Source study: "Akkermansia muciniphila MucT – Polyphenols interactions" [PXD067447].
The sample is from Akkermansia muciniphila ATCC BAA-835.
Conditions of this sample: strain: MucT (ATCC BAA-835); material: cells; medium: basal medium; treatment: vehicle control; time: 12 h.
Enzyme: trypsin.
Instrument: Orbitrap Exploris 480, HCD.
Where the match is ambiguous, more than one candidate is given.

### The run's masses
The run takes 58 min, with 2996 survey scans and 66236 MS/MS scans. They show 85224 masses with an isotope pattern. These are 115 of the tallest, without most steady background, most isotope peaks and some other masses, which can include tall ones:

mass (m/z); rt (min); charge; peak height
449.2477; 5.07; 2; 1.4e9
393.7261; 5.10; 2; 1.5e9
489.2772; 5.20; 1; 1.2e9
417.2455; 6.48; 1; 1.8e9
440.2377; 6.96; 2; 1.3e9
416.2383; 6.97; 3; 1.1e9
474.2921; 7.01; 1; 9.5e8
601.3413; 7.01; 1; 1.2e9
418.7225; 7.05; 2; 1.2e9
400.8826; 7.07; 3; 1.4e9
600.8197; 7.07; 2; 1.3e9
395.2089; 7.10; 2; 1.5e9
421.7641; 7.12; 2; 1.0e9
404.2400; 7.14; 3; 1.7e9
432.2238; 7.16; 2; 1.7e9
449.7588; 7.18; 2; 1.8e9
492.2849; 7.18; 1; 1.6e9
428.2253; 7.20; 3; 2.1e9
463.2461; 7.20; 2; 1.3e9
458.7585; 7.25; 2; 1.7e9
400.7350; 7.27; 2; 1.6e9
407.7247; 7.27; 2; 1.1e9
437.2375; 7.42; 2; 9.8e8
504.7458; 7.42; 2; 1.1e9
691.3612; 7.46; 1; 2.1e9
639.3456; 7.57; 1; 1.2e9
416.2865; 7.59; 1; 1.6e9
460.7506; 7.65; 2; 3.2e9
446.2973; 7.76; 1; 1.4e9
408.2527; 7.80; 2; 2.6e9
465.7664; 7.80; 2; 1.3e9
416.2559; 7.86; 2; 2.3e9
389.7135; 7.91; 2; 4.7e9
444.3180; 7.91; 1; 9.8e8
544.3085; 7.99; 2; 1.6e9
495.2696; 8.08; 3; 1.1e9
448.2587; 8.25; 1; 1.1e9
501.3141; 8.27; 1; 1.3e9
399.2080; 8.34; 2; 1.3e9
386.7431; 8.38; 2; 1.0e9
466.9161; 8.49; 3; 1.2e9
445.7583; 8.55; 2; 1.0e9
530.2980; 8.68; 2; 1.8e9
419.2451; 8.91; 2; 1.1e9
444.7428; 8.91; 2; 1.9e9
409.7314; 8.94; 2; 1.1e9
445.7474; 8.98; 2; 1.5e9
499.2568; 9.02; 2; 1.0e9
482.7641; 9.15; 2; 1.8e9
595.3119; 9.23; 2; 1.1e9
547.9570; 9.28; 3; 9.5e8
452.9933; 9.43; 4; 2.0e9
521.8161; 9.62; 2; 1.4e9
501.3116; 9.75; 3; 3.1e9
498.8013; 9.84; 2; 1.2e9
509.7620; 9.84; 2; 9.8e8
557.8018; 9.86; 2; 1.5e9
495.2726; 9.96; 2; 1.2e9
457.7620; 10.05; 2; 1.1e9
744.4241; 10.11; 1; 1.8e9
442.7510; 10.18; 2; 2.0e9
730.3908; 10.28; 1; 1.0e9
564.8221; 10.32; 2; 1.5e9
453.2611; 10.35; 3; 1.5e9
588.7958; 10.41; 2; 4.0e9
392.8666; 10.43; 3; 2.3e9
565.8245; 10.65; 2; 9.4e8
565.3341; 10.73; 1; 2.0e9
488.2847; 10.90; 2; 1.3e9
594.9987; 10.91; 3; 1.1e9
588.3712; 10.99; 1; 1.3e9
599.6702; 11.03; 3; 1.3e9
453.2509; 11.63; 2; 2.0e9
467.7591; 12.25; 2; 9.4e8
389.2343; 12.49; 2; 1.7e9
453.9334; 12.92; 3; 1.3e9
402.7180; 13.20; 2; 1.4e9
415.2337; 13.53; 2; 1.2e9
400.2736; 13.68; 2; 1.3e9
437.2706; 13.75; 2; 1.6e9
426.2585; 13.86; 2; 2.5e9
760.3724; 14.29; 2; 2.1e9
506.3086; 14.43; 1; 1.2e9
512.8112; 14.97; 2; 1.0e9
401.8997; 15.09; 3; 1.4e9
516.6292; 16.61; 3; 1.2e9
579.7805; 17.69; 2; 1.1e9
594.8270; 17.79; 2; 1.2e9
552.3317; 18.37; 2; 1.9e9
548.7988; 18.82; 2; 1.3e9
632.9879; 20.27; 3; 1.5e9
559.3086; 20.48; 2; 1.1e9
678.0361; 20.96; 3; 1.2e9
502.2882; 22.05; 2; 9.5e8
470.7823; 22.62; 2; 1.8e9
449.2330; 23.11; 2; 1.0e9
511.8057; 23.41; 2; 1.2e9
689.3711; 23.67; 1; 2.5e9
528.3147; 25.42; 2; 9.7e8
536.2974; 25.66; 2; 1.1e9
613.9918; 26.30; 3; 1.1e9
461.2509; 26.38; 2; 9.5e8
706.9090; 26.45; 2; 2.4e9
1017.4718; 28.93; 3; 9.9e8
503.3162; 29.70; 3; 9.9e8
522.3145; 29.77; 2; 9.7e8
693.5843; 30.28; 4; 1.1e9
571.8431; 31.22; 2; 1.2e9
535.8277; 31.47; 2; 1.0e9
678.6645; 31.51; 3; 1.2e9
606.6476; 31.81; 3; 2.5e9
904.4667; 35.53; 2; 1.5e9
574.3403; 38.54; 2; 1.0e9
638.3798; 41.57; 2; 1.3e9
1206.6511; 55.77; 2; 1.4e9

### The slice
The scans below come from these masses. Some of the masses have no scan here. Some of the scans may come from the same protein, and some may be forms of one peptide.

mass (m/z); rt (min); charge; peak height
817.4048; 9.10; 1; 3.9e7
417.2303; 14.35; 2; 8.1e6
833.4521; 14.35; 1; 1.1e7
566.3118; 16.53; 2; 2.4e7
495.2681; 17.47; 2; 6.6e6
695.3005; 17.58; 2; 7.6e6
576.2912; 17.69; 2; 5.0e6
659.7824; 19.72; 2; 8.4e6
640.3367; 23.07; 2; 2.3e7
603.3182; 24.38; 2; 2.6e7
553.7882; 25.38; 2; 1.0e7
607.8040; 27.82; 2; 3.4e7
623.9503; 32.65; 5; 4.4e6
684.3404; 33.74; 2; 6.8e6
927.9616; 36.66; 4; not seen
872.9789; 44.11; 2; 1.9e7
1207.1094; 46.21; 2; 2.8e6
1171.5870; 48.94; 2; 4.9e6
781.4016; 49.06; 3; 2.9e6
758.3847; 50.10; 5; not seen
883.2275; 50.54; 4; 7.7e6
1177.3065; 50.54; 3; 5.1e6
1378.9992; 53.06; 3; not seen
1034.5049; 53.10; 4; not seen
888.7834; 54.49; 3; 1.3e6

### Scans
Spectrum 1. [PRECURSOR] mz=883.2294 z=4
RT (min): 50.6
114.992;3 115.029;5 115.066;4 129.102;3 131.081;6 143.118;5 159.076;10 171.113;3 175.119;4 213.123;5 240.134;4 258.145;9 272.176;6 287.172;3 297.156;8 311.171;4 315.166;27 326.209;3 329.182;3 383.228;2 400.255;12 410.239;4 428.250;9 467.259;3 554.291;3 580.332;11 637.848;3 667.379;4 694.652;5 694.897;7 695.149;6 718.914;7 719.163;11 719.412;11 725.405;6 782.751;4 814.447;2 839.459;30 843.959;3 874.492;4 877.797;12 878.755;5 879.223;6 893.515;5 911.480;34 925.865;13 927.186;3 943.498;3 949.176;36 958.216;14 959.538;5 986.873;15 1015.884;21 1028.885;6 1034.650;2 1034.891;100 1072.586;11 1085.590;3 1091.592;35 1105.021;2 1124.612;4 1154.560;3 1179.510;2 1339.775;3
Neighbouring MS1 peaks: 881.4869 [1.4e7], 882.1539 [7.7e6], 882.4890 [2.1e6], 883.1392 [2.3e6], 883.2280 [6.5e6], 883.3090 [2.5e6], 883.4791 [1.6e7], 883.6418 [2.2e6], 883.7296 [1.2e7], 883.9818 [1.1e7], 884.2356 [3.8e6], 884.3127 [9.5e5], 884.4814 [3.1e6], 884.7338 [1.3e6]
Peptide call: SAVGIGSLLTDGIGDTLRVSLTEDAVREVPVAYR (90%)
Source protein: 4-hydroxy-3-methylbut-2-en-1-yl diphosphate synthase (flavodoxin) (ispG, B2UKT9)
Peak assignments: y1 +R (175.119) | y10^2+ (580.332) | y11^2+ +D (637.848) | y19^3+ (725.405) | y21^3+ +GD (782.751) | y23^3+ +GI (839.459) | y24^3+ +D (877.797) | y25^3+ +T (911.480) | y26^3+ +L (949.176) | y27^3+ +L (986.873) | y28^3+ +S (1015.884) | y29^3+ +G (1034.891) | y30^3+ +I (1072.586) | y31^3+ +G (1091.592) | y32^3+ +V (1124.612) | b2 +SA (159.076) | b3 +V (258.145) | b4 +G (315.166) | b5 +I (428.250) | b3-18 (240.134) | b4-18 (297.156) | b5-18 (410.239) | b6-18 (467.259) | b7-18 (554.291) | b8-18 (667.379) | a2 (131.081) | a4 (287.172) | a5 (400.255) | int(AV-28) (143.118) | int(AV) (171.113)

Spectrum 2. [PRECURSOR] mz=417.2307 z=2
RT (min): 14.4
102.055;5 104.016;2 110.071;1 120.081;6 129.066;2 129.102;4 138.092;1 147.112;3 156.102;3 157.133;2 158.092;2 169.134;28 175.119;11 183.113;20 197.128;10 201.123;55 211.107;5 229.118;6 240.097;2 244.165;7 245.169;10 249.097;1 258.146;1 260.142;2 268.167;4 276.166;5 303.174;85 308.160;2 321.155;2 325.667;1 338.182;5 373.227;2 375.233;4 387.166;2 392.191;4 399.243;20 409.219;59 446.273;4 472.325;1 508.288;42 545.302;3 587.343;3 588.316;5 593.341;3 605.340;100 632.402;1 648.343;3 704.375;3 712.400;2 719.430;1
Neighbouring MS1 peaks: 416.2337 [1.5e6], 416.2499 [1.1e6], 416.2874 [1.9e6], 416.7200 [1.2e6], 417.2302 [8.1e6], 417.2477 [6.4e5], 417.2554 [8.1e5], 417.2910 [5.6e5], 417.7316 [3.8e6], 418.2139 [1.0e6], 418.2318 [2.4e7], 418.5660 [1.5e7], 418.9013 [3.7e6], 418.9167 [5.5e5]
Peptide call: EVPVAYR (99%)
Source protein: 4-hydroxy-3-methylbut-2-en-1-yl diphosphate synthase (flavodoxin) (ispG, B2UKT9)
Peak assignments: y1 +R (175.119) | y2 +Y (338.182) | y3 +A (409.219) | y4 +V (508.288) | y5 +P (605.340) | y5^2+ (303.174) | b2 +EV (229.118) | y1-17 (158.092) | y2-17 (321.155) | y3-17 (392.191) | y5-17 (588.316) | b2-18 (211.107) | b3-18 (308.160) | a1 (102.055) | a2 (201.123) | int(VP-28) (169.134) | int(VP) (197.128) | int(PVA) (268.167)

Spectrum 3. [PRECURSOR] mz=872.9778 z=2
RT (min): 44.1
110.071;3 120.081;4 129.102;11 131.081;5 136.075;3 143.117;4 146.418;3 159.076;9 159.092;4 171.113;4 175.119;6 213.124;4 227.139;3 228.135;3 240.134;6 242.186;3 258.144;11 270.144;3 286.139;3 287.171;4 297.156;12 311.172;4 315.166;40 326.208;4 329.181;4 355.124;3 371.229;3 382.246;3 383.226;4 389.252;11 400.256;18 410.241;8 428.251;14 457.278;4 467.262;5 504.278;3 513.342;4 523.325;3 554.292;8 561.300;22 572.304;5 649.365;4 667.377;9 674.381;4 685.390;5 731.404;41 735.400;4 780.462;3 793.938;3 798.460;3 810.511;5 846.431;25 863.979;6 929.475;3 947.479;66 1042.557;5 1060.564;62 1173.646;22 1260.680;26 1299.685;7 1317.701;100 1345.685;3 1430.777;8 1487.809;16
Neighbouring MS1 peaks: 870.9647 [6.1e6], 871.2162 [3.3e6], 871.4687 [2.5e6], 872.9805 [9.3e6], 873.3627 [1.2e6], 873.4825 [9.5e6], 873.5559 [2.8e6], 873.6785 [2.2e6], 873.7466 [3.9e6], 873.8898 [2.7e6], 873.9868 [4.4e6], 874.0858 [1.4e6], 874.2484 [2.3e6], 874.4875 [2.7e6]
Against scan 1, this peptide measures about 1784.95 Da lighter. Recurring here: scan 1's b2, b3, b4, b5 and y1.
Peptide call: SAVGIGSLLTDGIGDTLR (99%)
Source protein: 4-hydroxy-3-methylbut-2-en-1-yl diphosphate synthase (flavodoxin) (ispG, B2UKT9)
Peak assignments: y1 +R (175.119) | y3 +TL (389.252) | y4 +D (504.278) | y5 +G (561.300) | y6 +I (674.381) | y7 +G (731.404) | y8 +D (846.431) | y9 +T (947.479) | y10 +L (1060.564) | y11 +L (1173.646) | y12 +S (1260.680) | y13 +G (1317.701) | y14 +I (1430.777) | y15 +G (1487.809) | y16^2+ +V (793.938) | b2 +SA (159.076) | b3 +V (258.144) | b4 +G (315.166) | b5 +I (428.251) | b7 +GS (572.304) | b8 +L (685.390) | y9-18 (929.475) | y10-18 (1042.557) | y13-18 (1299.685) | y15-18^2+ (735.400) | b3-18 (240.134) | b4-18 (297.156) | b5-18 (410.241) | b6-18 (467.262) | b7-18 (554.292) | b8-18 (667.377) | b9-18 (780.462) | a2 (131.081) | a4 (287.171) | a5 (400.256) | int(AV-28) (143.117) | int(AV) (171.113) | int(AVG) (228.135) | int(DGI) (286.139) | int(IGSL) (371.229)

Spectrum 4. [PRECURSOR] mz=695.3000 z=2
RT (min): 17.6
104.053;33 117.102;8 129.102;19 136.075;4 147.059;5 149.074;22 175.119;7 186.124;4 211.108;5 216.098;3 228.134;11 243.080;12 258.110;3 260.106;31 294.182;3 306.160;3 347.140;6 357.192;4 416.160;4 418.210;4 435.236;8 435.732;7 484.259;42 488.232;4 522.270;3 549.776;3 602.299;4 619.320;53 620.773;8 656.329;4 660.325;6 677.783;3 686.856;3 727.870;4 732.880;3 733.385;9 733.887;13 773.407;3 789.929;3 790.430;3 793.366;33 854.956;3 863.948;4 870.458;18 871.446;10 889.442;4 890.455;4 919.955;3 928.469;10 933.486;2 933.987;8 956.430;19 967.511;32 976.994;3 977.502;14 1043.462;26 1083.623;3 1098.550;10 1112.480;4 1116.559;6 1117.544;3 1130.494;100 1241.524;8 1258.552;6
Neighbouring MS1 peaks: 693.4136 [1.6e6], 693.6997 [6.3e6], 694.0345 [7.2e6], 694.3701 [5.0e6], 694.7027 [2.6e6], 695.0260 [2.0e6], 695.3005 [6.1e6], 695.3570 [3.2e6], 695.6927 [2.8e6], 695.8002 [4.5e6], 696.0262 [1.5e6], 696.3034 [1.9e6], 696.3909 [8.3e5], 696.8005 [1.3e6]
Peptide call: MQSSYC(pam)PSPYR (90%)
Source protein: 4-hydroxy-3-methylbut-2-en-1-yl diphosphate synthase (flavodoxin) (ispG, B2UKT9)
Peak assignments: y1 +R (175.119) | y3 +PY (435.236) | y4 +S (522.270) | y5 +P (619.320) | y6 +C(pam) (793.366) | y7 +Y (956.430) | y8 +S (1043.462) | y9 +S (1130.494) | y10 +Q (1258.552) | b2 +MQ (260.106) | b3 +S (347.140) | y3-17 (418.210) | y5-17 (602.299) | y9-18 (1112.480) | y10-17 (1241.524) | y10-18^2+ (620.773) | b2-17 (243.080) | b4-18 (416.160) | int(QS) (216.098) | imm(M) (104.053) | imm(Y) (136.075)

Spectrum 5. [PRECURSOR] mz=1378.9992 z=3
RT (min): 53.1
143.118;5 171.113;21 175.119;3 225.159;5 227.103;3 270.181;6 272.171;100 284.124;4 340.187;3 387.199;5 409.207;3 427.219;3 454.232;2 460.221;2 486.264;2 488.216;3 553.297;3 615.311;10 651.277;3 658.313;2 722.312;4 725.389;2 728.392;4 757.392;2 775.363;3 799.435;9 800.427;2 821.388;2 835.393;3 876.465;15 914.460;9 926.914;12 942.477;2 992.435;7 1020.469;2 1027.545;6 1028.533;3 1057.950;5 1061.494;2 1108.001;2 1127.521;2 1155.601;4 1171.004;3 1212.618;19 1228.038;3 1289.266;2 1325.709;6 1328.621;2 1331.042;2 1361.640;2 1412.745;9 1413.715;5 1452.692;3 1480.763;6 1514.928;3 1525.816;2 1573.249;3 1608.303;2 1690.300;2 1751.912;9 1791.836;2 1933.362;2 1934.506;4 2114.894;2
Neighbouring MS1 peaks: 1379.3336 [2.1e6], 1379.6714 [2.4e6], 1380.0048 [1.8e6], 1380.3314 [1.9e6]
Peptide call: VAVPDAGFYALQTEREAMGDMMPELSLGQLDAIEVDPR (99%)
Source protein: 4-hydroxy-3-methylbut-2-en-1-yl diphosphate synthase (flavodoxin) (ispG, B2UKT9)
Peak assignments: y1 +R (175.119) | y2 +P (272.171) | y3 +D (387.199) | y4 +V (486.264) | y5 +E (615.311) | y6 +I (728.392) | y7 +A (799.435) | y8 +D (914.460) | y9 +L (1027.545) | y10 +Q (1155.601) | y11 +G (1212.618) | y12 +L (1325.709) | y13 +S (1412.745) | y14 +L (1525.816) | y16 +PE (1751.912) | y16^2+ (876.465) | y29^2+ (1608.303) | y32^2+ +GFY (1791.836) | y35^3+ +PDA (1289.266) | b2 +VA (171.113) | b3 +V (270.181) | b6 +PDA (553.297) | b8 +GF (757.392) | b20^2+ (1061.494) | y24-17^2+ (1328.621) | a2 (143.118) | int(PE) (227.103) | int(PDA) (284.124) | int(PEL) (340.187) | int(PELS) (427.219) | int(PDAGF) (488.216) | int(PDAGFY) (651.277)

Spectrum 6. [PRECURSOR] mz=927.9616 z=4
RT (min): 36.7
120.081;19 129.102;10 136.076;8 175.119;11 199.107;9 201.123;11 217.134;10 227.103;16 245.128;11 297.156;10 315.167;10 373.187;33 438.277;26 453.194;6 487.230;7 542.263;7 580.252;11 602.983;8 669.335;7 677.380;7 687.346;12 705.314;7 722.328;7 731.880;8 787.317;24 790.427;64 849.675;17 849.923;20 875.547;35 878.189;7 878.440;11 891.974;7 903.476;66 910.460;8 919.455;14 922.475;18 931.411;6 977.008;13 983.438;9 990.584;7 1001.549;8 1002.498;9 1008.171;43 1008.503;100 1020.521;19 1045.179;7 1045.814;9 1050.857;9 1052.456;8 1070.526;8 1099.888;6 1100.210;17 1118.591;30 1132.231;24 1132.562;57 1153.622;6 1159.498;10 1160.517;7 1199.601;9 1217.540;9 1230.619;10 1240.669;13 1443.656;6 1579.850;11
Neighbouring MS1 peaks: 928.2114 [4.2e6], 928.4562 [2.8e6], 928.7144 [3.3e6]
Peptide call: LSNPFQPSERSDDPVSFPEPELSYDPLKFSKR (99%)
Source protein: 4-hydroxy-3-methylbut-2-en-1-yl diphosphate synthase (flavodoxin) (ispG, B2UKT9)
Peak assignments: y1 +R (175.119) | y7 (875.547) | y7^2+ (438.277) | y8 +D (990.584) | y10 +SY (1240.669) | y11^2+ +L (677.380) | y13 +PE (1579.850) | y13^2+ (790.427) | y15^2+ +PE (903.476) | y16^2+ +F (977.008) | y17^2+ +S (1020.521) | y19^2+ +PV (1118.591) | y26^3+ (1008.171) | y27^3+ +Q (1050.857) | y29^3+ +PF (1132.231) | b2 +LS (201.123) | b3 +N (315.167) | b6 +PFQ (687.346) | b3-18 (297.156) | b5-17 (542.263) | b6-18 (669.335) | b9-17 (983.438) | int(PE-28) (199.107) | int(PF-28) (217.134) | int(PE) (227.103) | int(PF) (245.128) | int(PFQ) (373.187) | int(NPFQ) (487.230) | int(PELSYD) (705.314) | imm(F) (120.081) | imm(Y) (136.076) | y26^3+ M+1 (1008.503) | y29^3+ M+1 (1132.562)

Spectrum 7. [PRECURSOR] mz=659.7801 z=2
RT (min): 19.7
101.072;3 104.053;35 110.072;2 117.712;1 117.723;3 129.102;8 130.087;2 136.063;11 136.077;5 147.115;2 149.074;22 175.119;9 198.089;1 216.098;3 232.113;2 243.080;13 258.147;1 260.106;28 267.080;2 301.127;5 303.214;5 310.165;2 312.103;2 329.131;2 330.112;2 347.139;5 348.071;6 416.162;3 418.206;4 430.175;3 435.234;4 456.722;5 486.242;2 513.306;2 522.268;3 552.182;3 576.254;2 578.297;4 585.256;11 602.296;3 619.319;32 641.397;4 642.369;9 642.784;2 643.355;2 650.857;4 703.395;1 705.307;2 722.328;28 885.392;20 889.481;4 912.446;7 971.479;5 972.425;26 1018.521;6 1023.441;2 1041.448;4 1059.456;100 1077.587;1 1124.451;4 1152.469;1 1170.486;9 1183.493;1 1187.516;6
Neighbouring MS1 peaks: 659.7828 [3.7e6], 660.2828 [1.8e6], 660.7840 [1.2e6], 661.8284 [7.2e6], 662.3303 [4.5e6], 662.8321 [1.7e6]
Against scan 4, the neutral mass is about 71.04 Da lighter. Shared peaks include that scan's b2, b3, y1, y3, y4 and y5. Moved by the same mass: scan 4's y6 to 722.328, y7 to 885.392, y8 to 972.425, y9 to 1059.456, y10 to 1187.516.
Peptide call: MQSSYCPSPYR (99%)
Source protein: 4-hydroxy-3-methylbut-2-en-1-yl diphosphate synthase (flavodoxin) (ispG, B2UKT9)
Peak assignments: y1 +R (175.119) | y3 +PY (435.234) | y4 +S (522.268) | y5 +P (619.319) | y5^2+ (310.165) | y6 +C (722.328) | y7 +Y (885.392) | y8 +S (972.425) | y9 +S (1059.456) | y10 +Q (1187.516) | b2 +MQ (260.106) | b3 +S (347.139) | y3-17 (418.206) | y5-17 (602.296) | y6-17 (705.307) | y9-18 (1041.448) | y10-17 (1170.486) | y10-18^2+ (585.256) | b2-17 (243.080) | b3-18 (329.131) | b3-17 (330.112) | b4-18 (416.162) | a2 (232.113) | int(QS-18) (198.089) | int(QS) (216.098) | int(YC) (267.080) | imm(Q) (101.072) | imm(M) (104.053) | imm(Y) (136.077)

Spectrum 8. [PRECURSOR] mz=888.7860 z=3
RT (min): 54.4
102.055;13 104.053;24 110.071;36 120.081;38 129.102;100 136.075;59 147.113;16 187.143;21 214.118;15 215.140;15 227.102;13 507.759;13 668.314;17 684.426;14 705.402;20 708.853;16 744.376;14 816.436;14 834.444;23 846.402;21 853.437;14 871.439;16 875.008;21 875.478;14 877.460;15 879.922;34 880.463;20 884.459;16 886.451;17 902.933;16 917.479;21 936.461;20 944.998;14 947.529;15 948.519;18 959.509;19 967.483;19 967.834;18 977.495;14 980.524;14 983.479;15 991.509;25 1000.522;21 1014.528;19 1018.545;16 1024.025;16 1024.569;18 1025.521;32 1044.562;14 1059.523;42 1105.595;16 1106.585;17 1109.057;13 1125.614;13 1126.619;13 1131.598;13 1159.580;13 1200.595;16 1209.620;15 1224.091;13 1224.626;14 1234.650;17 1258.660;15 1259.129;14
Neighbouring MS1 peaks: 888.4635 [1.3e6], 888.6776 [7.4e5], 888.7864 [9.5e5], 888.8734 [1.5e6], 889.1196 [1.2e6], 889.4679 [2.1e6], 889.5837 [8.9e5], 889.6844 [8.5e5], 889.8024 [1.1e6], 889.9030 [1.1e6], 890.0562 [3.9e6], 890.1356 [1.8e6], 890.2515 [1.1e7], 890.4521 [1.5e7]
Peptide call: ILNRFGDTPEGMVESAIEFAQIAR (90%)
Source protein: 4-hydroxy-3-methylbut-2-en-1-yl diphosphate synthase (flavodoxin) (ispG, B2UKT9)
Peak assignments: y6 (705.402) | y7 +E (834.444) | y8 +I (947.529) | y10 +SA (1105.595) | y11 +E (1234.650) | b7 (816.436) | b8 +T (917.479) | b9 +P (1014.528) | b11 +EG (1200.595) | imm(E) (102.055) | imm(M) (104.053) | imm(F) (120.081)

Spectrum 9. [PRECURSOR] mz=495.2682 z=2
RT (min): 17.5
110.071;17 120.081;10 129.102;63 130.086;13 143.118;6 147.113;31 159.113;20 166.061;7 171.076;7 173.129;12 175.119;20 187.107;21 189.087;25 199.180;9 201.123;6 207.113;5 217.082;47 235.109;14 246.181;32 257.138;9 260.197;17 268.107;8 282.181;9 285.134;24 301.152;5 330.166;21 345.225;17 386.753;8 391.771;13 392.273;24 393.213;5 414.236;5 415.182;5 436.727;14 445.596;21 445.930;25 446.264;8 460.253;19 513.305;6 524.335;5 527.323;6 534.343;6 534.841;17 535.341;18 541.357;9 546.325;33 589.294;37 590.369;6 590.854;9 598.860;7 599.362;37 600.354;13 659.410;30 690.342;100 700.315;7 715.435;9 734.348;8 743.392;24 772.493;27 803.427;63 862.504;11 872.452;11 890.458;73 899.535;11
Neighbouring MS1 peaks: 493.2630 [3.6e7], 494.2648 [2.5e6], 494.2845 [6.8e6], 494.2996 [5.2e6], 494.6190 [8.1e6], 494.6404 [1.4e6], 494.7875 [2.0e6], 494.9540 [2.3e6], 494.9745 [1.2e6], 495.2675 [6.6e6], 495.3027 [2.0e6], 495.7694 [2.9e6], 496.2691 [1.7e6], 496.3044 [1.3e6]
Peptide call: VSLTEDAVR (99%)
Source protein: 4-hydroxy-3-methylbut-2-en-1-yl diphosphate synthase (flavodoxin) (ispG, B2UKT9)
Peak assignments: y1 +R (175.119) | y3 +AV (345.225) | y4 +D (460.253) | y5 +E (589.294) | y6 +T (690.342) | y7 +L (803.427) | y8 +S (890.458) | b2 +VS (187.107) | y7-18^2+ (393.213) | y8-18 (872.452) | y8-18^2+ (436.727) | b3-18 (282.181) | a2 (159.113) | int(EDAV) (415.182)

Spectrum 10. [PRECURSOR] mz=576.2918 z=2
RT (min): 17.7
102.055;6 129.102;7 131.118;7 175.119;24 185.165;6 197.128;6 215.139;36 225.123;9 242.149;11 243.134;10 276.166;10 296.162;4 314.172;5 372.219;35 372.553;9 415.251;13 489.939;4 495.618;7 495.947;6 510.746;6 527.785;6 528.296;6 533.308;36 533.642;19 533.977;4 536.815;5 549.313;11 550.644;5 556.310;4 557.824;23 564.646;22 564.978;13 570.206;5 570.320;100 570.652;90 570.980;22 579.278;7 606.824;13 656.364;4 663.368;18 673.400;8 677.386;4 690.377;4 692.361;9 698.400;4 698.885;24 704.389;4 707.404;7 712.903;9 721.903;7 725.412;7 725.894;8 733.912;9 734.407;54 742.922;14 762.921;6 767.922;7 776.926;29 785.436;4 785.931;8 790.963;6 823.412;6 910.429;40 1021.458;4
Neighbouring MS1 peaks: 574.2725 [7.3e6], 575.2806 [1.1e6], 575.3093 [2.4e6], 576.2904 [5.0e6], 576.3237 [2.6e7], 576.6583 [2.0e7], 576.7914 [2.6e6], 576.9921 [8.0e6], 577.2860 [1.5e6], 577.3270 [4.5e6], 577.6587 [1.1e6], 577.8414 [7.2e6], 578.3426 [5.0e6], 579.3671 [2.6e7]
Peptide call: IQSMLTSDTR (90%)
Source protein: 4-hydroxy-3-methylbut-2-en-1-yl diphosphate synthase (flavodoxin) (ispG, B2UKT9)
Peak assignments: y1 +R (175.119) | y2 +T (276.166) | y5 +TSD (579.278) | y6 +L (692.361) | y8 +SM (910.429) | b2 +IQ (242.149) | y9-17 (1021.458) | y9-18^2+ (510.746) | b2-17 (225.123)

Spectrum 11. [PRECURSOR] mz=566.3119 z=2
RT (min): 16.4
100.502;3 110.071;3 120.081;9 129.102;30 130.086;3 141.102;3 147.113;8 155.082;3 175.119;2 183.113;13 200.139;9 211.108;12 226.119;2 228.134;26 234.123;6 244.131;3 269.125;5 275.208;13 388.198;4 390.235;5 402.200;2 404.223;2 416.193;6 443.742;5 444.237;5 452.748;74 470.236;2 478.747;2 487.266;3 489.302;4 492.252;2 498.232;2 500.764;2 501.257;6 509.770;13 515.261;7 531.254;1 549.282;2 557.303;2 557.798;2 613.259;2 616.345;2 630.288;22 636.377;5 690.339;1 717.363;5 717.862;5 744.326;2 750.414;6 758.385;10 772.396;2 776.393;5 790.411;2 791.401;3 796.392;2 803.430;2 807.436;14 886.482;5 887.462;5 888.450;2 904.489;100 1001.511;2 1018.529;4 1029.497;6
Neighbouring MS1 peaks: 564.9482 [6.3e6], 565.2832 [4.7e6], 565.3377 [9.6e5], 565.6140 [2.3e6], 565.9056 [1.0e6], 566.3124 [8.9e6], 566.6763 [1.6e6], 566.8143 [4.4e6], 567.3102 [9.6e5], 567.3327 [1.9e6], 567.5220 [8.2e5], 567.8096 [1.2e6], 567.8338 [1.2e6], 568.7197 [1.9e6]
Peptide call: INPGNFVDKK (99%)
Source protein: 4-hydroxy-3-methylbut-2-en-1-yl diphosphate synthase (flavodoxin) (ispG, B2UKT9)
Peak assignments: y1 +K (147.113) | y2 +K (275.208) | y3 +D (390.235) | y4 +V (489.302) | y5 +F (636.377) | y6 +N (750.414) | y7 +G (807.436) | y7^2+ (404.223) | y8 +P (904.489) | y8^2+ (452.748) | y9 +N (1018.529) | y9^2+ (509.770) | b2 +IN (228.134) | y1-18 (129.102) | y1-17 (130.086) | y7-17 (790.411) | y8-18 (886.482) | y8-17 (887.462) | y8-18^2+ (443.742) | y8-17^2+ (444.237) | y9-17 (1001.511) | y9-18^2+ (500.764) | y9-17^2+ (501.257) | b2-17 (211.108) | a2 (200.139) | parent-18^2+ (557.303) | parent-17^2+ (557.798) | int(PG) (155.082) | int(DK) (244.131) | int(NPG) (269.125) | int(PGNF) (416.193) | int(PGNFV) (515.261) | int(PGNFVD) (630.288) | imm(F) (120.081)

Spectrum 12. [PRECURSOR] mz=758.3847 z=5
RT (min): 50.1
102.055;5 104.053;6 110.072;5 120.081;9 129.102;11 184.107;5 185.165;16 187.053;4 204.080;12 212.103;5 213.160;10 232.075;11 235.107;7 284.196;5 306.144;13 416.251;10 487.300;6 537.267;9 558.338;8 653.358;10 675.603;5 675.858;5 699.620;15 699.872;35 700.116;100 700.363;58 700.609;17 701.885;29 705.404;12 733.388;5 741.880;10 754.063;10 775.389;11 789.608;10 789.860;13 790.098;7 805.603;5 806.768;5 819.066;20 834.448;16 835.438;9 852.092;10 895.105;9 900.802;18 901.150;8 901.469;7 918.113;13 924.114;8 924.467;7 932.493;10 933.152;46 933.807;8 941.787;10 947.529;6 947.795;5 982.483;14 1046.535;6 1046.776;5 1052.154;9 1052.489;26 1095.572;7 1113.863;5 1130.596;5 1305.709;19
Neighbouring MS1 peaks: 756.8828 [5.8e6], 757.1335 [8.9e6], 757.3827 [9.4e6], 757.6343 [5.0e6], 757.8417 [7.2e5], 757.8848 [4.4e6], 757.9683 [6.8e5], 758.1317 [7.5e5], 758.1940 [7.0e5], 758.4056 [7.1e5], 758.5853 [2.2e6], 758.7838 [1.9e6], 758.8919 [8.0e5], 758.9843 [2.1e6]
Against scan 8, this peptide measures about 1123.55 Da heavier. Shared peaks include that scan's y6, y7 and y8.
Peptide call: IGSNHGSLSDRILNRFGDTPEGMVESAIEFAQIAR (90%)
Source protein: 4-hydroxy-3-methylbut-2-en-1-yl diphosphate synthase (flavodoxin) (ispG, B2UKT9)
Peak assignments: y4 (487.300) | y5 +A (558.338) | y6 +F (705.404) | y7 +E (834.448) | y8 +I (947.529) | y18^2+ (982.483) | b13^2+ (675.858) | b22^3+ (775.389) | b23^3+ +M (819.066) | b24^3+ +V (852.092) | b25^3+ +E (895.105) | b26^3+ +S (924.114) | b27^3+ +A (947.795) | imm(E) (102.055) | imm(M) (104.053) | imm(H) (110.072) | imm(F) (120.081)

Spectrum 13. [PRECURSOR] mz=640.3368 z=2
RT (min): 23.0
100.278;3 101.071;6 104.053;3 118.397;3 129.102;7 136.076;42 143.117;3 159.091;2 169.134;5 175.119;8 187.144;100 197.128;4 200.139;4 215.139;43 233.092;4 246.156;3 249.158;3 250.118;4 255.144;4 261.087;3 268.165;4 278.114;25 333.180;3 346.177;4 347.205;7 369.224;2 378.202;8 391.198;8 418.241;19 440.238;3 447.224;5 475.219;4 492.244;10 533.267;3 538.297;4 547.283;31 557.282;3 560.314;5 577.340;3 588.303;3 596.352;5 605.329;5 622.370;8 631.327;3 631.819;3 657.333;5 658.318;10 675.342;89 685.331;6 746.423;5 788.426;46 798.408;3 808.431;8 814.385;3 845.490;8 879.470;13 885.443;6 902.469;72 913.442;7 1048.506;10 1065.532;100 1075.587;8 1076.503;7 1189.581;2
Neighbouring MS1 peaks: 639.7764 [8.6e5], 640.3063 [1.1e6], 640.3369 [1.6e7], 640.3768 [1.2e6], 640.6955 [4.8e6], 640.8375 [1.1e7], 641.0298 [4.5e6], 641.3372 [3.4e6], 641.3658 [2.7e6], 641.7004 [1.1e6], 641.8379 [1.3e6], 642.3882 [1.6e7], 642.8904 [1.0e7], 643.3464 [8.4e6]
Peptide call: TLYNIQEATAR (99%)
Source protein: 4-hydroxy-3-methylbut-2-en-1-yl diphosphate synthase (flavodoxin) (ispG, B2UKT9)
Peak assignments: y1 +R (175.119) | y2 +A (246.156) | y3 +T (347.205) | y4 +A (418.241) | y5 +E (547.283) | y6 +Q (675.342) | y7 +I (788.426) | y8 +N (902.469) | y9 +Y (1065.532) | y9^2+ (533.267) | b2 +TL (215.139) | b3 +Y (378.202) | b4 +N (492.244) | b5 +I (605.329) | y6-18 (657.333) | y6-17 (658.318) | y8-17 (885.443) | y9-17 (1048.506) | b2-18 (197.128) | b4-17 (475.219) | b5-17 (588.303) | a2 (187.144) | parent-18^2+ (631.327) | parent-17^2+ (631.819) | int(YN-28) (250.118) | int(YN) (278.114) | int(LYN) (391.198) | imm(Q) (101.071) | imm(Y) (136.076)
Probably co-isolated: ATIANKFVPVAGGSAFKNK (3+), giving b7 (746.423) | y8 (808.431) | b8 (845.490) | y9 (879.470) | y11 (1075.587)

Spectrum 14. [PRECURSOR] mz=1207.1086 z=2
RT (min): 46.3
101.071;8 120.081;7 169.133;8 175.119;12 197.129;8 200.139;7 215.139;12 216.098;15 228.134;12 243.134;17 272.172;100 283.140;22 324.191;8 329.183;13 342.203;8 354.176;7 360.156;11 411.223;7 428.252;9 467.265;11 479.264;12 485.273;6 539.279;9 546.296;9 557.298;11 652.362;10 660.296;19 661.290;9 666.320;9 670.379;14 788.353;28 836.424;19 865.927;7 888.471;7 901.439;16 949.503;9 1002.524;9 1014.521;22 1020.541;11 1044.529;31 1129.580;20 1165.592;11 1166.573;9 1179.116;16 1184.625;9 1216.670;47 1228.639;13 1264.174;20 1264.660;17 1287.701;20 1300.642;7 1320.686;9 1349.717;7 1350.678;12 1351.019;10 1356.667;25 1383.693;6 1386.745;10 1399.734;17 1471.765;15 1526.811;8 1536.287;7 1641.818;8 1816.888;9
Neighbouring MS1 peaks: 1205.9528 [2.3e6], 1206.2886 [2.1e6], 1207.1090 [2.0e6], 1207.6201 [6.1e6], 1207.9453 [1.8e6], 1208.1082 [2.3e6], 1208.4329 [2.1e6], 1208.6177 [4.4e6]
Peptide call: NIGSLLC(pam)DGIGDAVLIQGESDPR (65%)
Source protein: 4-hydroxy-3-methylbut-2-en-1-yl diphosphate synthase (flavodoxin) (ispG, B2UKT9), if the peptide is right
Peak assignments: y1 +R (175.119) | y2 +P (272.172) | y6 (660.296) | y7 +Q (788.353) | y8 +I (901.439) | y9 +L (1014.521) | y11 +AV (1184.625) | y13 +GD (1356.667) | y16 +DGI (1641.818) | b2 +NI (228.134) | b5 +GSL (485.273) | b4-18 (354.176) | b5-18 (467.265) | a2 (200.139) | imm(Q) (101.071)

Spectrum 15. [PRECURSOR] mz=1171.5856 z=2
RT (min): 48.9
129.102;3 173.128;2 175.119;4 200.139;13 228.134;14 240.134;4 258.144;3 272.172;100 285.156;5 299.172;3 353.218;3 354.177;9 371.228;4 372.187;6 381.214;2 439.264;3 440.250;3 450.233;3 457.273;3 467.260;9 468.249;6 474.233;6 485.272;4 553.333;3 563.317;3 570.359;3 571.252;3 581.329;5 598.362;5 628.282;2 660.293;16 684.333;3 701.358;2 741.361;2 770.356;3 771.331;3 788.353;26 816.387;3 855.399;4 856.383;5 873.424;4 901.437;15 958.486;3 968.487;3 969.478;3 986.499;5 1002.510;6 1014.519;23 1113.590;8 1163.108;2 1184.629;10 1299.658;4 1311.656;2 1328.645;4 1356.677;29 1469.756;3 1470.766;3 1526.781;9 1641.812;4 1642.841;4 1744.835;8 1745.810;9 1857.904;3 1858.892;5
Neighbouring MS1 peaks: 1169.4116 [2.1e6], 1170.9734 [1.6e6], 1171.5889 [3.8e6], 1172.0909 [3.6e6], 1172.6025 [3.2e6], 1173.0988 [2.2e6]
Peptide call: NIGSLLCDGIGDAVLIQGESDPR (99%)
Source protein: 4-hydroxy-3-methylbut-2-en-1-yl diphosphate synthase (flavodoxin) (ispG, B2UKT9)
Peak assignments: y1 +R (175.119) | y2 +P (272.172) | y4 +SD (474.233) | y6 +GE (660.293) | y7 +Q (788.353) | y8 +I (901.437) | y9 +L (1014.519) | y10 +V (1113.590) | y11 +A (1184.629) | y12 +D (1299.658) | y13 +G (1356.677) | y14 +I (1469.756) | y15 +G (1526.781) | y16 +D (1641.812) | y17 +C (1744.835) | y18 +L (1857.904) | b2 +NI (228.134) | b3 +G (285.156) | b4 +S (372.187) | b5 +L (485.272) | b6 +L (598.362) | b7 +C (701.358) | b8 +D (816.387) | b9 +G (873.424) | b10 +I (986.499) | b14 (1328.645) | y7-17 (771.331) | b4-18 (354.177) | b5-18 (467.260) | b5-17 (468.249) | b6-17 (581.329) | b7-17 (684.333) | b9-18 (855.399) | b9-17 (856.383) | b10-18 (968.487) | b10-17 (969.478) | a2 (200.139) | a5 (457.273) | a6 (570.359) | int(IGS-18) (240.134) | int(IGS) (258.144) | int(IQG) (299.172) | int(IGSL) (371.228) | y14 M+1 (1470.766) | y18 M+1 (1858.892)

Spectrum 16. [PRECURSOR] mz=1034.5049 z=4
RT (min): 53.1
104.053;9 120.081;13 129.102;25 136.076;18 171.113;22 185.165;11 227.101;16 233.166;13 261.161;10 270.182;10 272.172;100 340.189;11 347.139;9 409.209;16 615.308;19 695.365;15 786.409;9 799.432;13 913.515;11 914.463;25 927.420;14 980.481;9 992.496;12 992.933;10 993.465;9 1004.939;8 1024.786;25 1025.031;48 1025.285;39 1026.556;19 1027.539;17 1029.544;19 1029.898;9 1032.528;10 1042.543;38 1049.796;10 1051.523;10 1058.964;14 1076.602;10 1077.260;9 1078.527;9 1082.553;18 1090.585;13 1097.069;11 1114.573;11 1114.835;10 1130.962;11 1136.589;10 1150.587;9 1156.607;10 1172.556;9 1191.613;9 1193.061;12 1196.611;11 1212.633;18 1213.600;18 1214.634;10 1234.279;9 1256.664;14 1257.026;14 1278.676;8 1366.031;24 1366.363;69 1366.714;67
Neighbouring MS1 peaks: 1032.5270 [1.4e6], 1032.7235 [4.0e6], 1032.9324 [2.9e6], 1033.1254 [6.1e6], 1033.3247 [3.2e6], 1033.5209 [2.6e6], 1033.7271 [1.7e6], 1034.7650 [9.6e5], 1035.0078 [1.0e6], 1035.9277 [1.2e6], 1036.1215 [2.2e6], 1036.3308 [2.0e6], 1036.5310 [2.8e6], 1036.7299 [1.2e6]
Same neutral mass as scan 5, at another charge and at about the same time. Recurring here: scan 5's b2, b3, y2, y5, y7, y8, y9 and y11.
Peptide call: VAVPDAGFYALQTEREAMGDMMPELSLGQLDAIEVDPR (60%)
Source protein: 4-hydroxy-3-methylbut-2-en-1-yl diphosphate synthase (flavodoxin) (ispG, B2UKT9), if the peptide is right
Peak assignments: y2 +PR (272.172) | y5 +EVD (615.308) | y7 +AI (799.432) | y8 +D (914.463) | y9 +L (1027.539) | y11 +GQ (1212.633) | b2 +VA (171.113) | b3 +V (270.182) | b12-18 (1214.634) | int(PEL) (340.189) | imm(M) (104.053) | imm(F) (120.081) | imm(Y) (136.076)

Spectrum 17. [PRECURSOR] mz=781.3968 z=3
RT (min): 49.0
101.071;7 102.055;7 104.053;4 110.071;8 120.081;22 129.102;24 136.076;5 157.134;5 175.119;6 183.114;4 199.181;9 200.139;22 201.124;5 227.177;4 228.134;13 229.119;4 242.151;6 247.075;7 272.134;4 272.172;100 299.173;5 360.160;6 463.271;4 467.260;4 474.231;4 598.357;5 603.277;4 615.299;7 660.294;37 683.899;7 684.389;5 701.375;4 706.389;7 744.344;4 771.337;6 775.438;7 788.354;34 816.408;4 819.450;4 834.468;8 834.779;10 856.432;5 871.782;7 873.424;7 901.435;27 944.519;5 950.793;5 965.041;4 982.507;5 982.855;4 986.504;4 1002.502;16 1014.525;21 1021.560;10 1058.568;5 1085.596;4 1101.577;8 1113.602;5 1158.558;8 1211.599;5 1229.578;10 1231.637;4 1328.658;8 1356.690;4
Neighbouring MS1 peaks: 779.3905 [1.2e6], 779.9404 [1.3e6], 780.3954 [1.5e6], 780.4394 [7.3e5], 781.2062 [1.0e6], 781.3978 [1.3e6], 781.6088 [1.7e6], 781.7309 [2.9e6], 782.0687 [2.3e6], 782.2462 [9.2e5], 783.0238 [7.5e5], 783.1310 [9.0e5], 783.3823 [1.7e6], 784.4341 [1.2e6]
The same neutral mass as scan 15, in a different charge state and at about the same time. The peaks in common include scan 15's y2, y4, y6, y7, y8, y9, y10 and y13.
Peptide call: NIGSLLCDGIGDAVLIQGESDPR (99%)
Source protein: 4-hydroxy-3-methylbut-2-en-1-yl diphosphate synthase (flavodoxin) (ispG, B2UKT9)
Peak assignments: y1 +R (175.119) | y2 +P (272.172) | y4 +SD (474.231) | y5 +E (603.277) | y6 +G (660.294) | y7 +Q (788.354) | y8 +I (901.435) | y9 +L (1014.525) | y10 +V (1113.602) | y13 +GDA (1356.690) | b2 +NI (228.134) | b6 (598.357) | b7 +C (701.375) | b8 +D (816.408) | b9 +G (873.424) | b10 +I (986.504) | b12 +GD (1158.558) | b13 +A (1229.578) | b14 +V (1328.658) | y7-17 (771.337) | b5-18 (467.260) | a2 (200.139) | int(SL-18) (183.114) | int(LL-28) (199.181) | int(SL) (201.124) | int(LL) (227.177) | int(IQ) (242.151) | int(IQG) (299.173) | imm(Q) (101.071) | imm(E) (102.055)

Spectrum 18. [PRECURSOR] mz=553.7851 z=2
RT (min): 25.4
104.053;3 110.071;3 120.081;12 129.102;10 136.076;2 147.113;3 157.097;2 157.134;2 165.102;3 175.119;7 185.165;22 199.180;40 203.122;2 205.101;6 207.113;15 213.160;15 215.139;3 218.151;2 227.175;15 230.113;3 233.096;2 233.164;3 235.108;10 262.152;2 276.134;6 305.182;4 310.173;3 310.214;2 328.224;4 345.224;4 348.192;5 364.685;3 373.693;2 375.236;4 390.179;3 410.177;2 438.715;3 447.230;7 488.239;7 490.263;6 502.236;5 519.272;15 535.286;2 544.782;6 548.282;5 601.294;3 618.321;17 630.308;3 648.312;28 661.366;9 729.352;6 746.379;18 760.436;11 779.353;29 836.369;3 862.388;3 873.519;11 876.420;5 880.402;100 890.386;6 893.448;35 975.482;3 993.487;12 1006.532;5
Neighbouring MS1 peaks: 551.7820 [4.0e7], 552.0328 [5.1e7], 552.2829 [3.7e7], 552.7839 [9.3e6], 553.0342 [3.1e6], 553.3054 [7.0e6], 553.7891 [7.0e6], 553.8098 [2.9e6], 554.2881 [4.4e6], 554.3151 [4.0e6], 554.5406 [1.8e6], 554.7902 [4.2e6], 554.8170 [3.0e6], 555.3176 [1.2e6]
Peptide call: no peptide assigned

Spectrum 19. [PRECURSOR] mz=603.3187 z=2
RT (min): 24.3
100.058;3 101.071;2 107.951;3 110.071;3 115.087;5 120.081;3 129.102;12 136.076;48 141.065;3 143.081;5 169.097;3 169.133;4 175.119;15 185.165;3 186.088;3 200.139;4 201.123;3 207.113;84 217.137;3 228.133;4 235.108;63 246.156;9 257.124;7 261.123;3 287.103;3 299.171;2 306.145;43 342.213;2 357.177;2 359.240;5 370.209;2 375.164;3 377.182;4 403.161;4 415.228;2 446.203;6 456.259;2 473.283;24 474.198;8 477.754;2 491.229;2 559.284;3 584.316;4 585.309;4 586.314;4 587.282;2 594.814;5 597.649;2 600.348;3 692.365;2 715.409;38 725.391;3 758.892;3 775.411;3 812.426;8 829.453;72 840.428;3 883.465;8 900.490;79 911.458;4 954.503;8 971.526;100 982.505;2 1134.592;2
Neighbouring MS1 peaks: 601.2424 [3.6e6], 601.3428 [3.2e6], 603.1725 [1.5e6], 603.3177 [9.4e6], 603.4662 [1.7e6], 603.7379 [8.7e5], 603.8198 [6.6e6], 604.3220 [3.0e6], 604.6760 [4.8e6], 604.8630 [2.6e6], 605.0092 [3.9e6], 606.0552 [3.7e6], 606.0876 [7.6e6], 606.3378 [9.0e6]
Peptide call: AYAANLENIAR (99%)
Source protein: 4-hydroxy-3-methylbut-2-en-1-yl diphosphate synthase (flavodoxin) (ispG, B2UKT9)
Peak assignments: y1 +R (175.119) | y2 +A (246.156) | y3 +I (359.240) | y4 +N (473.283) | y6 +LE (715.409) | y7 +N (829.453) | y7^2+ (415.228) | y8 +A (900.490) | y9 +A (971.526) | y10 +Y (1134.592) | b2 +AY (235.108) | b3 +A (306.145) | b4 +A (377.182) | b5 +N (491.229) | y3-17 (342.213) | y4-17 (456.259) | y5-18 (584.316) | y7-17 (812.426) | y8-17 (883.465) | y9-17 (954.503) | y9-17^2+ (477.754) | y10-17^2+ (559.284) | b5-17 (474.198) | b6-17 (587.282) | a2 (207.113) | int(AA-28) (115.087) | int(AA) (143.081) | int(AN) (186.088) | int(NL-28) (200.139) | int(NL) (228.133) | int(AAN) (257.124) | int(ANL) (299.171) | int(NLE) (357.177) | int(AANL) (370.209) | imm(Y) (136.076)

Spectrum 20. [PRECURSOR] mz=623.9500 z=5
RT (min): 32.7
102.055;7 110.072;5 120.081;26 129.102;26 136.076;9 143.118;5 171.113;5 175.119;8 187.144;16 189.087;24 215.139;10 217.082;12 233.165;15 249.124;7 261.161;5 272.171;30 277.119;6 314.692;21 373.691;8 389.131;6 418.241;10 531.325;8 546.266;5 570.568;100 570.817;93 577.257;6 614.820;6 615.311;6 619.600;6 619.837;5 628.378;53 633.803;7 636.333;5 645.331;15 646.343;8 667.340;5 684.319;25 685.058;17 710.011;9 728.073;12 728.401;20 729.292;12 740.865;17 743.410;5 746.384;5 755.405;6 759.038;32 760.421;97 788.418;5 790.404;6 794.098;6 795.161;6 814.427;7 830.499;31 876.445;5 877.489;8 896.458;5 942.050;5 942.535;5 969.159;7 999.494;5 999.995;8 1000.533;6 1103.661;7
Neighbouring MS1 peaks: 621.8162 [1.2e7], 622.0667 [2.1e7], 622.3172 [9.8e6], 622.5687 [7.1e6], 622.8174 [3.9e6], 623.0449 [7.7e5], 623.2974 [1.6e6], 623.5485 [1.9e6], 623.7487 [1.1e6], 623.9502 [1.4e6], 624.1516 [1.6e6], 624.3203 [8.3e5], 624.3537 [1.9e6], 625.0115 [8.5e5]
Peptide call: IEDRHLILLKDTLVPGSVSGEDVPLTAAR with an M+1 precursor (90%)
Source protein: 4-hydroxy-3-methylbut-2-en-1-yl diphosphate synthase (flavodoxin) (ispG, B2UKT9)
Peak assignments: y1 +R (175.119) | y4 +TAA (418.241) | y5 +L (531.325) | y6 +P (628.378) | y6^2+ (314.692) | b7 (877.489) | b9 +LL (1103.661) | b14^2+ (830.499) | b4-17^2+ (249.124) | b17-18^2+ (942.050) | b17-17^2+ (942.535) | a2 (215.139) | imm(E) (102.055) | imm(H) (110.072)

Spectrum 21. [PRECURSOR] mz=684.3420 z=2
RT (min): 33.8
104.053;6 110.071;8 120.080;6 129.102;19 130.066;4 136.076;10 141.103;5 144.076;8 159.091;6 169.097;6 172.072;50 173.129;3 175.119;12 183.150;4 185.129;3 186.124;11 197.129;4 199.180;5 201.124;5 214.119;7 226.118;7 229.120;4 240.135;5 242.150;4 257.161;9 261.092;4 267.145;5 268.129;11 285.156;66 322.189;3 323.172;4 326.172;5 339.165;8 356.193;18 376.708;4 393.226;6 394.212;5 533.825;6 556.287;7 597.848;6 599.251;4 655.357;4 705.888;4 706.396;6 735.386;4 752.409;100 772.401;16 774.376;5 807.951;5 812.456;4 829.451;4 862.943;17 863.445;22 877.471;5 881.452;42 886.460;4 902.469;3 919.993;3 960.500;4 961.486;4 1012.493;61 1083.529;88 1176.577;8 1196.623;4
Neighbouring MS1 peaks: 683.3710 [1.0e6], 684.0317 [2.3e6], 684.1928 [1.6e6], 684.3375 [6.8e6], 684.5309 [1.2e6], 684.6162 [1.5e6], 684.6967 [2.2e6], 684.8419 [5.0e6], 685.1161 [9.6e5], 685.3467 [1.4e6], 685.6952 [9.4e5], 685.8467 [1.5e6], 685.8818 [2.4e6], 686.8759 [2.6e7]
Peptide call: NGLAMEPVYAFR (99%)
Source protein: 4-hydroxy-3-methylbut-2-en-1-yl diphosphate synthase (flavodoxin) (ispG, B2UKT9)
Peak assignments: y1 +R (175.119) | y2 +F (322.189) | y3 +A (393.226) | y4 +Y (556.287) | y5 +V (655.357) | y6 +P (752.409) | y6^2+ (376.708) | y7 +E (881.452) | y8 +M (1012.493) | y9 +A (1083.529) | y10 +L (1196.623) | b2 +NG (172.072) | b3 +L (285.156) | b4 +A (356.193) | y6-17 (735.386) | y7-18 (863.445) | b3-18 (267.145) | b3-17 (268.129) | b4-17 (339.165) | b6-17 (599.251) | a2 (144.076) | a3 (257.161) | int(LA) (185.129) | int(PV) (197.129) | int(GLA) (242.150) | int(ME) (261.092) | int(EPV) (326.172) | imm(M) (104.053) | imm(F) (120.080) | imm(Y) (136.076)

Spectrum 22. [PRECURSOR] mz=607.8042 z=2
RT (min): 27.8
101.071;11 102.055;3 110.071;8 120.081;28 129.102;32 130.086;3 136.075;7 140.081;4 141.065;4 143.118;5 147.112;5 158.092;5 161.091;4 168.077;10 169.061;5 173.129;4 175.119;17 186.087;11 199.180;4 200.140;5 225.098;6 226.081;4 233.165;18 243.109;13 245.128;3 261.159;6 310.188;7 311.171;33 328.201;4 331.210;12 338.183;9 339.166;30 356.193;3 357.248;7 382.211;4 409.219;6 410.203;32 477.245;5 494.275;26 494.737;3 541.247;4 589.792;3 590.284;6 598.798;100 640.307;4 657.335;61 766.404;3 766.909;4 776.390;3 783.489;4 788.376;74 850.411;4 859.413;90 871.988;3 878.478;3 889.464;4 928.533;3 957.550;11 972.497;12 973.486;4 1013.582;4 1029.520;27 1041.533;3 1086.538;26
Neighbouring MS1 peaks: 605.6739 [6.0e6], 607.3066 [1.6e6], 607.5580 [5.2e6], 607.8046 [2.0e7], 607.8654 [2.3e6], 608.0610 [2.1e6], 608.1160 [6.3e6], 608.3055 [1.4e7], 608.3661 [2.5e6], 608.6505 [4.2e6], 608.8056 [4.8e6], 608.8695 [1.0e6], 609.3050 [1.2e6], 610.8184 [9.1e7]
Peptide call: QGGLAMYYGVR (99%)
Source protein: 4-hydroxy-3-methylbut-2-en-1-yl diphosphate synthase (flavodoxin) (ispG, B2UKT9)
Peak assignments: y1 +R (175.119) | y3 +GV (331.210) | y4 +Y (494.275) | y5 +Y (657.335) | y6 +M (788.376) | y7 +A (859.413) | y8 +L (972.497) | y9 +G (1029.520) | y10 +G (1086.538) | b2 +QG (186.087) | b3 +G (243.109) | b4 +L (356.193) | y4-17 (477.245) | y5-17 (640.307) | b2-18 (168.077) | b2-17 (169.061) | b3-18 (225.098) | b3-17 (226.081) | b4-18 (338.183) | b4-17 (339.166) | b5-18 (409.219) | b5-17 (410.203) | b6-17 (541.247) | a1 (101.071) | a2 (158.092) | parent-18^2+ (598.798) | imm(Y) (136.075)

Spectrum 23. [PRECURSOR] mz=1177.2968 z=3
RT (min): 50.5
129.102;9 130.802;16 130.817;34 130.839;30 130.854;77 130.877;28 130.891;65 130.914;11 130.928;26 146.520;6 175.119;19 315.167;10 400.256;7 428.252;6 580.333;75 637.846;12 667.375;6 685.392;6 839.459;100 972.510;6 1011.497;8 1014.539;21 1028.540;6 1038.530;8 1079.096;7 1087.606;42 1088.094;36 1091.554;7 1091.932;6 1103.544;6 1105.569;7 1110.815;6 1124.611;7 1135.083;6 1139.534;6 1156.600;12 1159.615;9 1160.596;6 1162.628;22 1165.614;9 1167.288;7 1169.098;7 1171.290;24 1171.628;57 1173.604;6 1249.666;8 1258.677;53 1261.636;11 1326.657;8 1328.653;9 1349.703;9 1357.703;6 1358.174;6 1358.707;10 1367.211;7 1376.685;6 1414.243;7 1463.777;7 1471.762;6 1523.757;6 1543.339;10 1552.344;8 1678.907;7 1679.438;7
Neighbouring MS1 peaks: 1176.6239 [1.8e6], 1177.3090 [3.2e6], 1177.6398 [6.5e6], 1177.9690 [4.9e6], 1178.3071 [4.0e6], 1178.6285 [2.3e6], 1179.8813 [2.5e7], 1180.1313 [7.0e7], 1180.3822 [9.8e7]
Same neutral mass as scan 1, at another charge and at about the same time. The peaks in common include scan 1's b4, b5, y1, y10^2+, y11^2+ and y32^3+.
Peptide call: SAVGIGSLLTDGIGDTLRVSLTEDAVREVPVAYR (90%)
Source protein: 4-hydroxy-3-methylbut-2-en-1-yl diphosphate synthase (flavodoxin) (ispG, B2UKT9)
Peak assignments: y1 +R (175.119) | y10^2+ (580.333) | y11^2+ +D (637.846) | y19^2+ (1087.606) | y21^2+ +GD (1173.604) | y23^2+ +GI (1258.677) | y32^3+ (1124.611) | b4 (315.167) | b5 +I (428.252) | b8 +GSL (685.392) | b11 +LTD (1014.539) | y8-17 (972.510) | y19-17^2+ (1079.096) | y23-18^2+ (1249.666) | y25-18^2+ (1357.703) | y26-18^2+ (1414.243) | y29-17^2+ (1543.339) | b8-18 (667.375) | b31-18^2+ (1552.344) | a5 (400.256) | parent-18^3+ (1171.290) | parent-17^3+ (1171.628)

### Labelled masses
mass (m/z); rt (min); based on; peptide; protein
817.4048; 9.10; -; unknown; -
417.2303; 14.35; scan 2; EVPVAYR; ispG
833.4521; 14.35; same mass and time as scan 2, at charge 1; EVPVAYR; ispG
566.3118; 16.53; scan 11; INPGNFVDKK; ispG
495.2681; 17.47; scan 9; VSLTEDAVR; ispG
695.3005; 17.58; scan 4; MQSSYC(pam)PSPYR; ispG
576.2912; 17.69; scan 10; IQSMLTSDTR; ispG
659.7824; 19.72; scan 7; MQSSYCPSPYR; ispG
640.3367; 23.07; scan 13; TLYNIQEATAR; ispG
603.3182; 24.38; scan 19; AYAANLENIAR; ispG
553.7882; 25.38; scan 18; unknown; -
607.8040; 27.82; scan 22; QGGLAMYYGVR; ispG
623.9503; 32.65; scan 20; IEDRHLILLKDTLVPGSVSGEDVPLTAAR with an M+1 precursor; ispG
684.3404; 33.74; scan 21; NGLAMEPVYAFR; ispG
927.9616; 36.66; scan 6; LSNPFQPSERSDDPVSFPEPELSYDPLKFSKR; ispG
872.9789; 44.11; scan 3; SAVGIGSLLTDGIGDTLR; ispG
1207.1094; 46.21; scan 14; NIGSLLC(pam)DGIGDAVLIQGESDPR (uncertain); ispG, if the peptide is right
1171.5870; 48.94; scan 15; NIGSLLCDGIGDAVLIQGESDPR; ispG
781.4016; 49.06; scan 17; NIGSLLCDGIGDAVLIQGESDPR; ispG
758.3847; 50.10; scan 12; IGSNHGSLSDRILNRFGDTPEGMVESAIEFAQIAR; ispG
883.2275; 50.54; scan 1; SAVGIGSLLTDGIGDTLRVSLTEDAVREVPVAYR; ispG
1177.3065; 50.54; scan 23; SAVGIGSLLTDGIGDTLRVSLTEDAVREVPVAYR; ispG
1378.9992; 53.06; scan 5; VAVPDAGFYALQTEREAMGDMMPELSLGQLDAIEVDPR; ispG
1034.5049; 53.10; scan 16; VAVPDAGFYALQTEREAMGDMMPELSLGQLDAIEVDPR (uncertain); ispG, if the peptide is right
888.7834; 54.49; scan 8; ILNRFGDTPEGMVESAIEFAQIAR; ispG

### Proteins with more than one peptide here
- Scans 1, 2, 3, 4, 5, 6, 7, 8, 9, 10, 11, 12, 13, 15, 17, 19, 20, 21, 22 and 23: 17 peptides of 4-hydroxy-3-methylbut-2-en-1-yl diphosphate synthase (flavodoxin) (ispG, B2UKT9). These scans cover residues 1-11, 35-44, 72-82, 116-125, 164-198, 256-332, 341-378, 399-410, 416-467 and 498-508 of its 585 residues. Scans 14 and 16 may belong here too.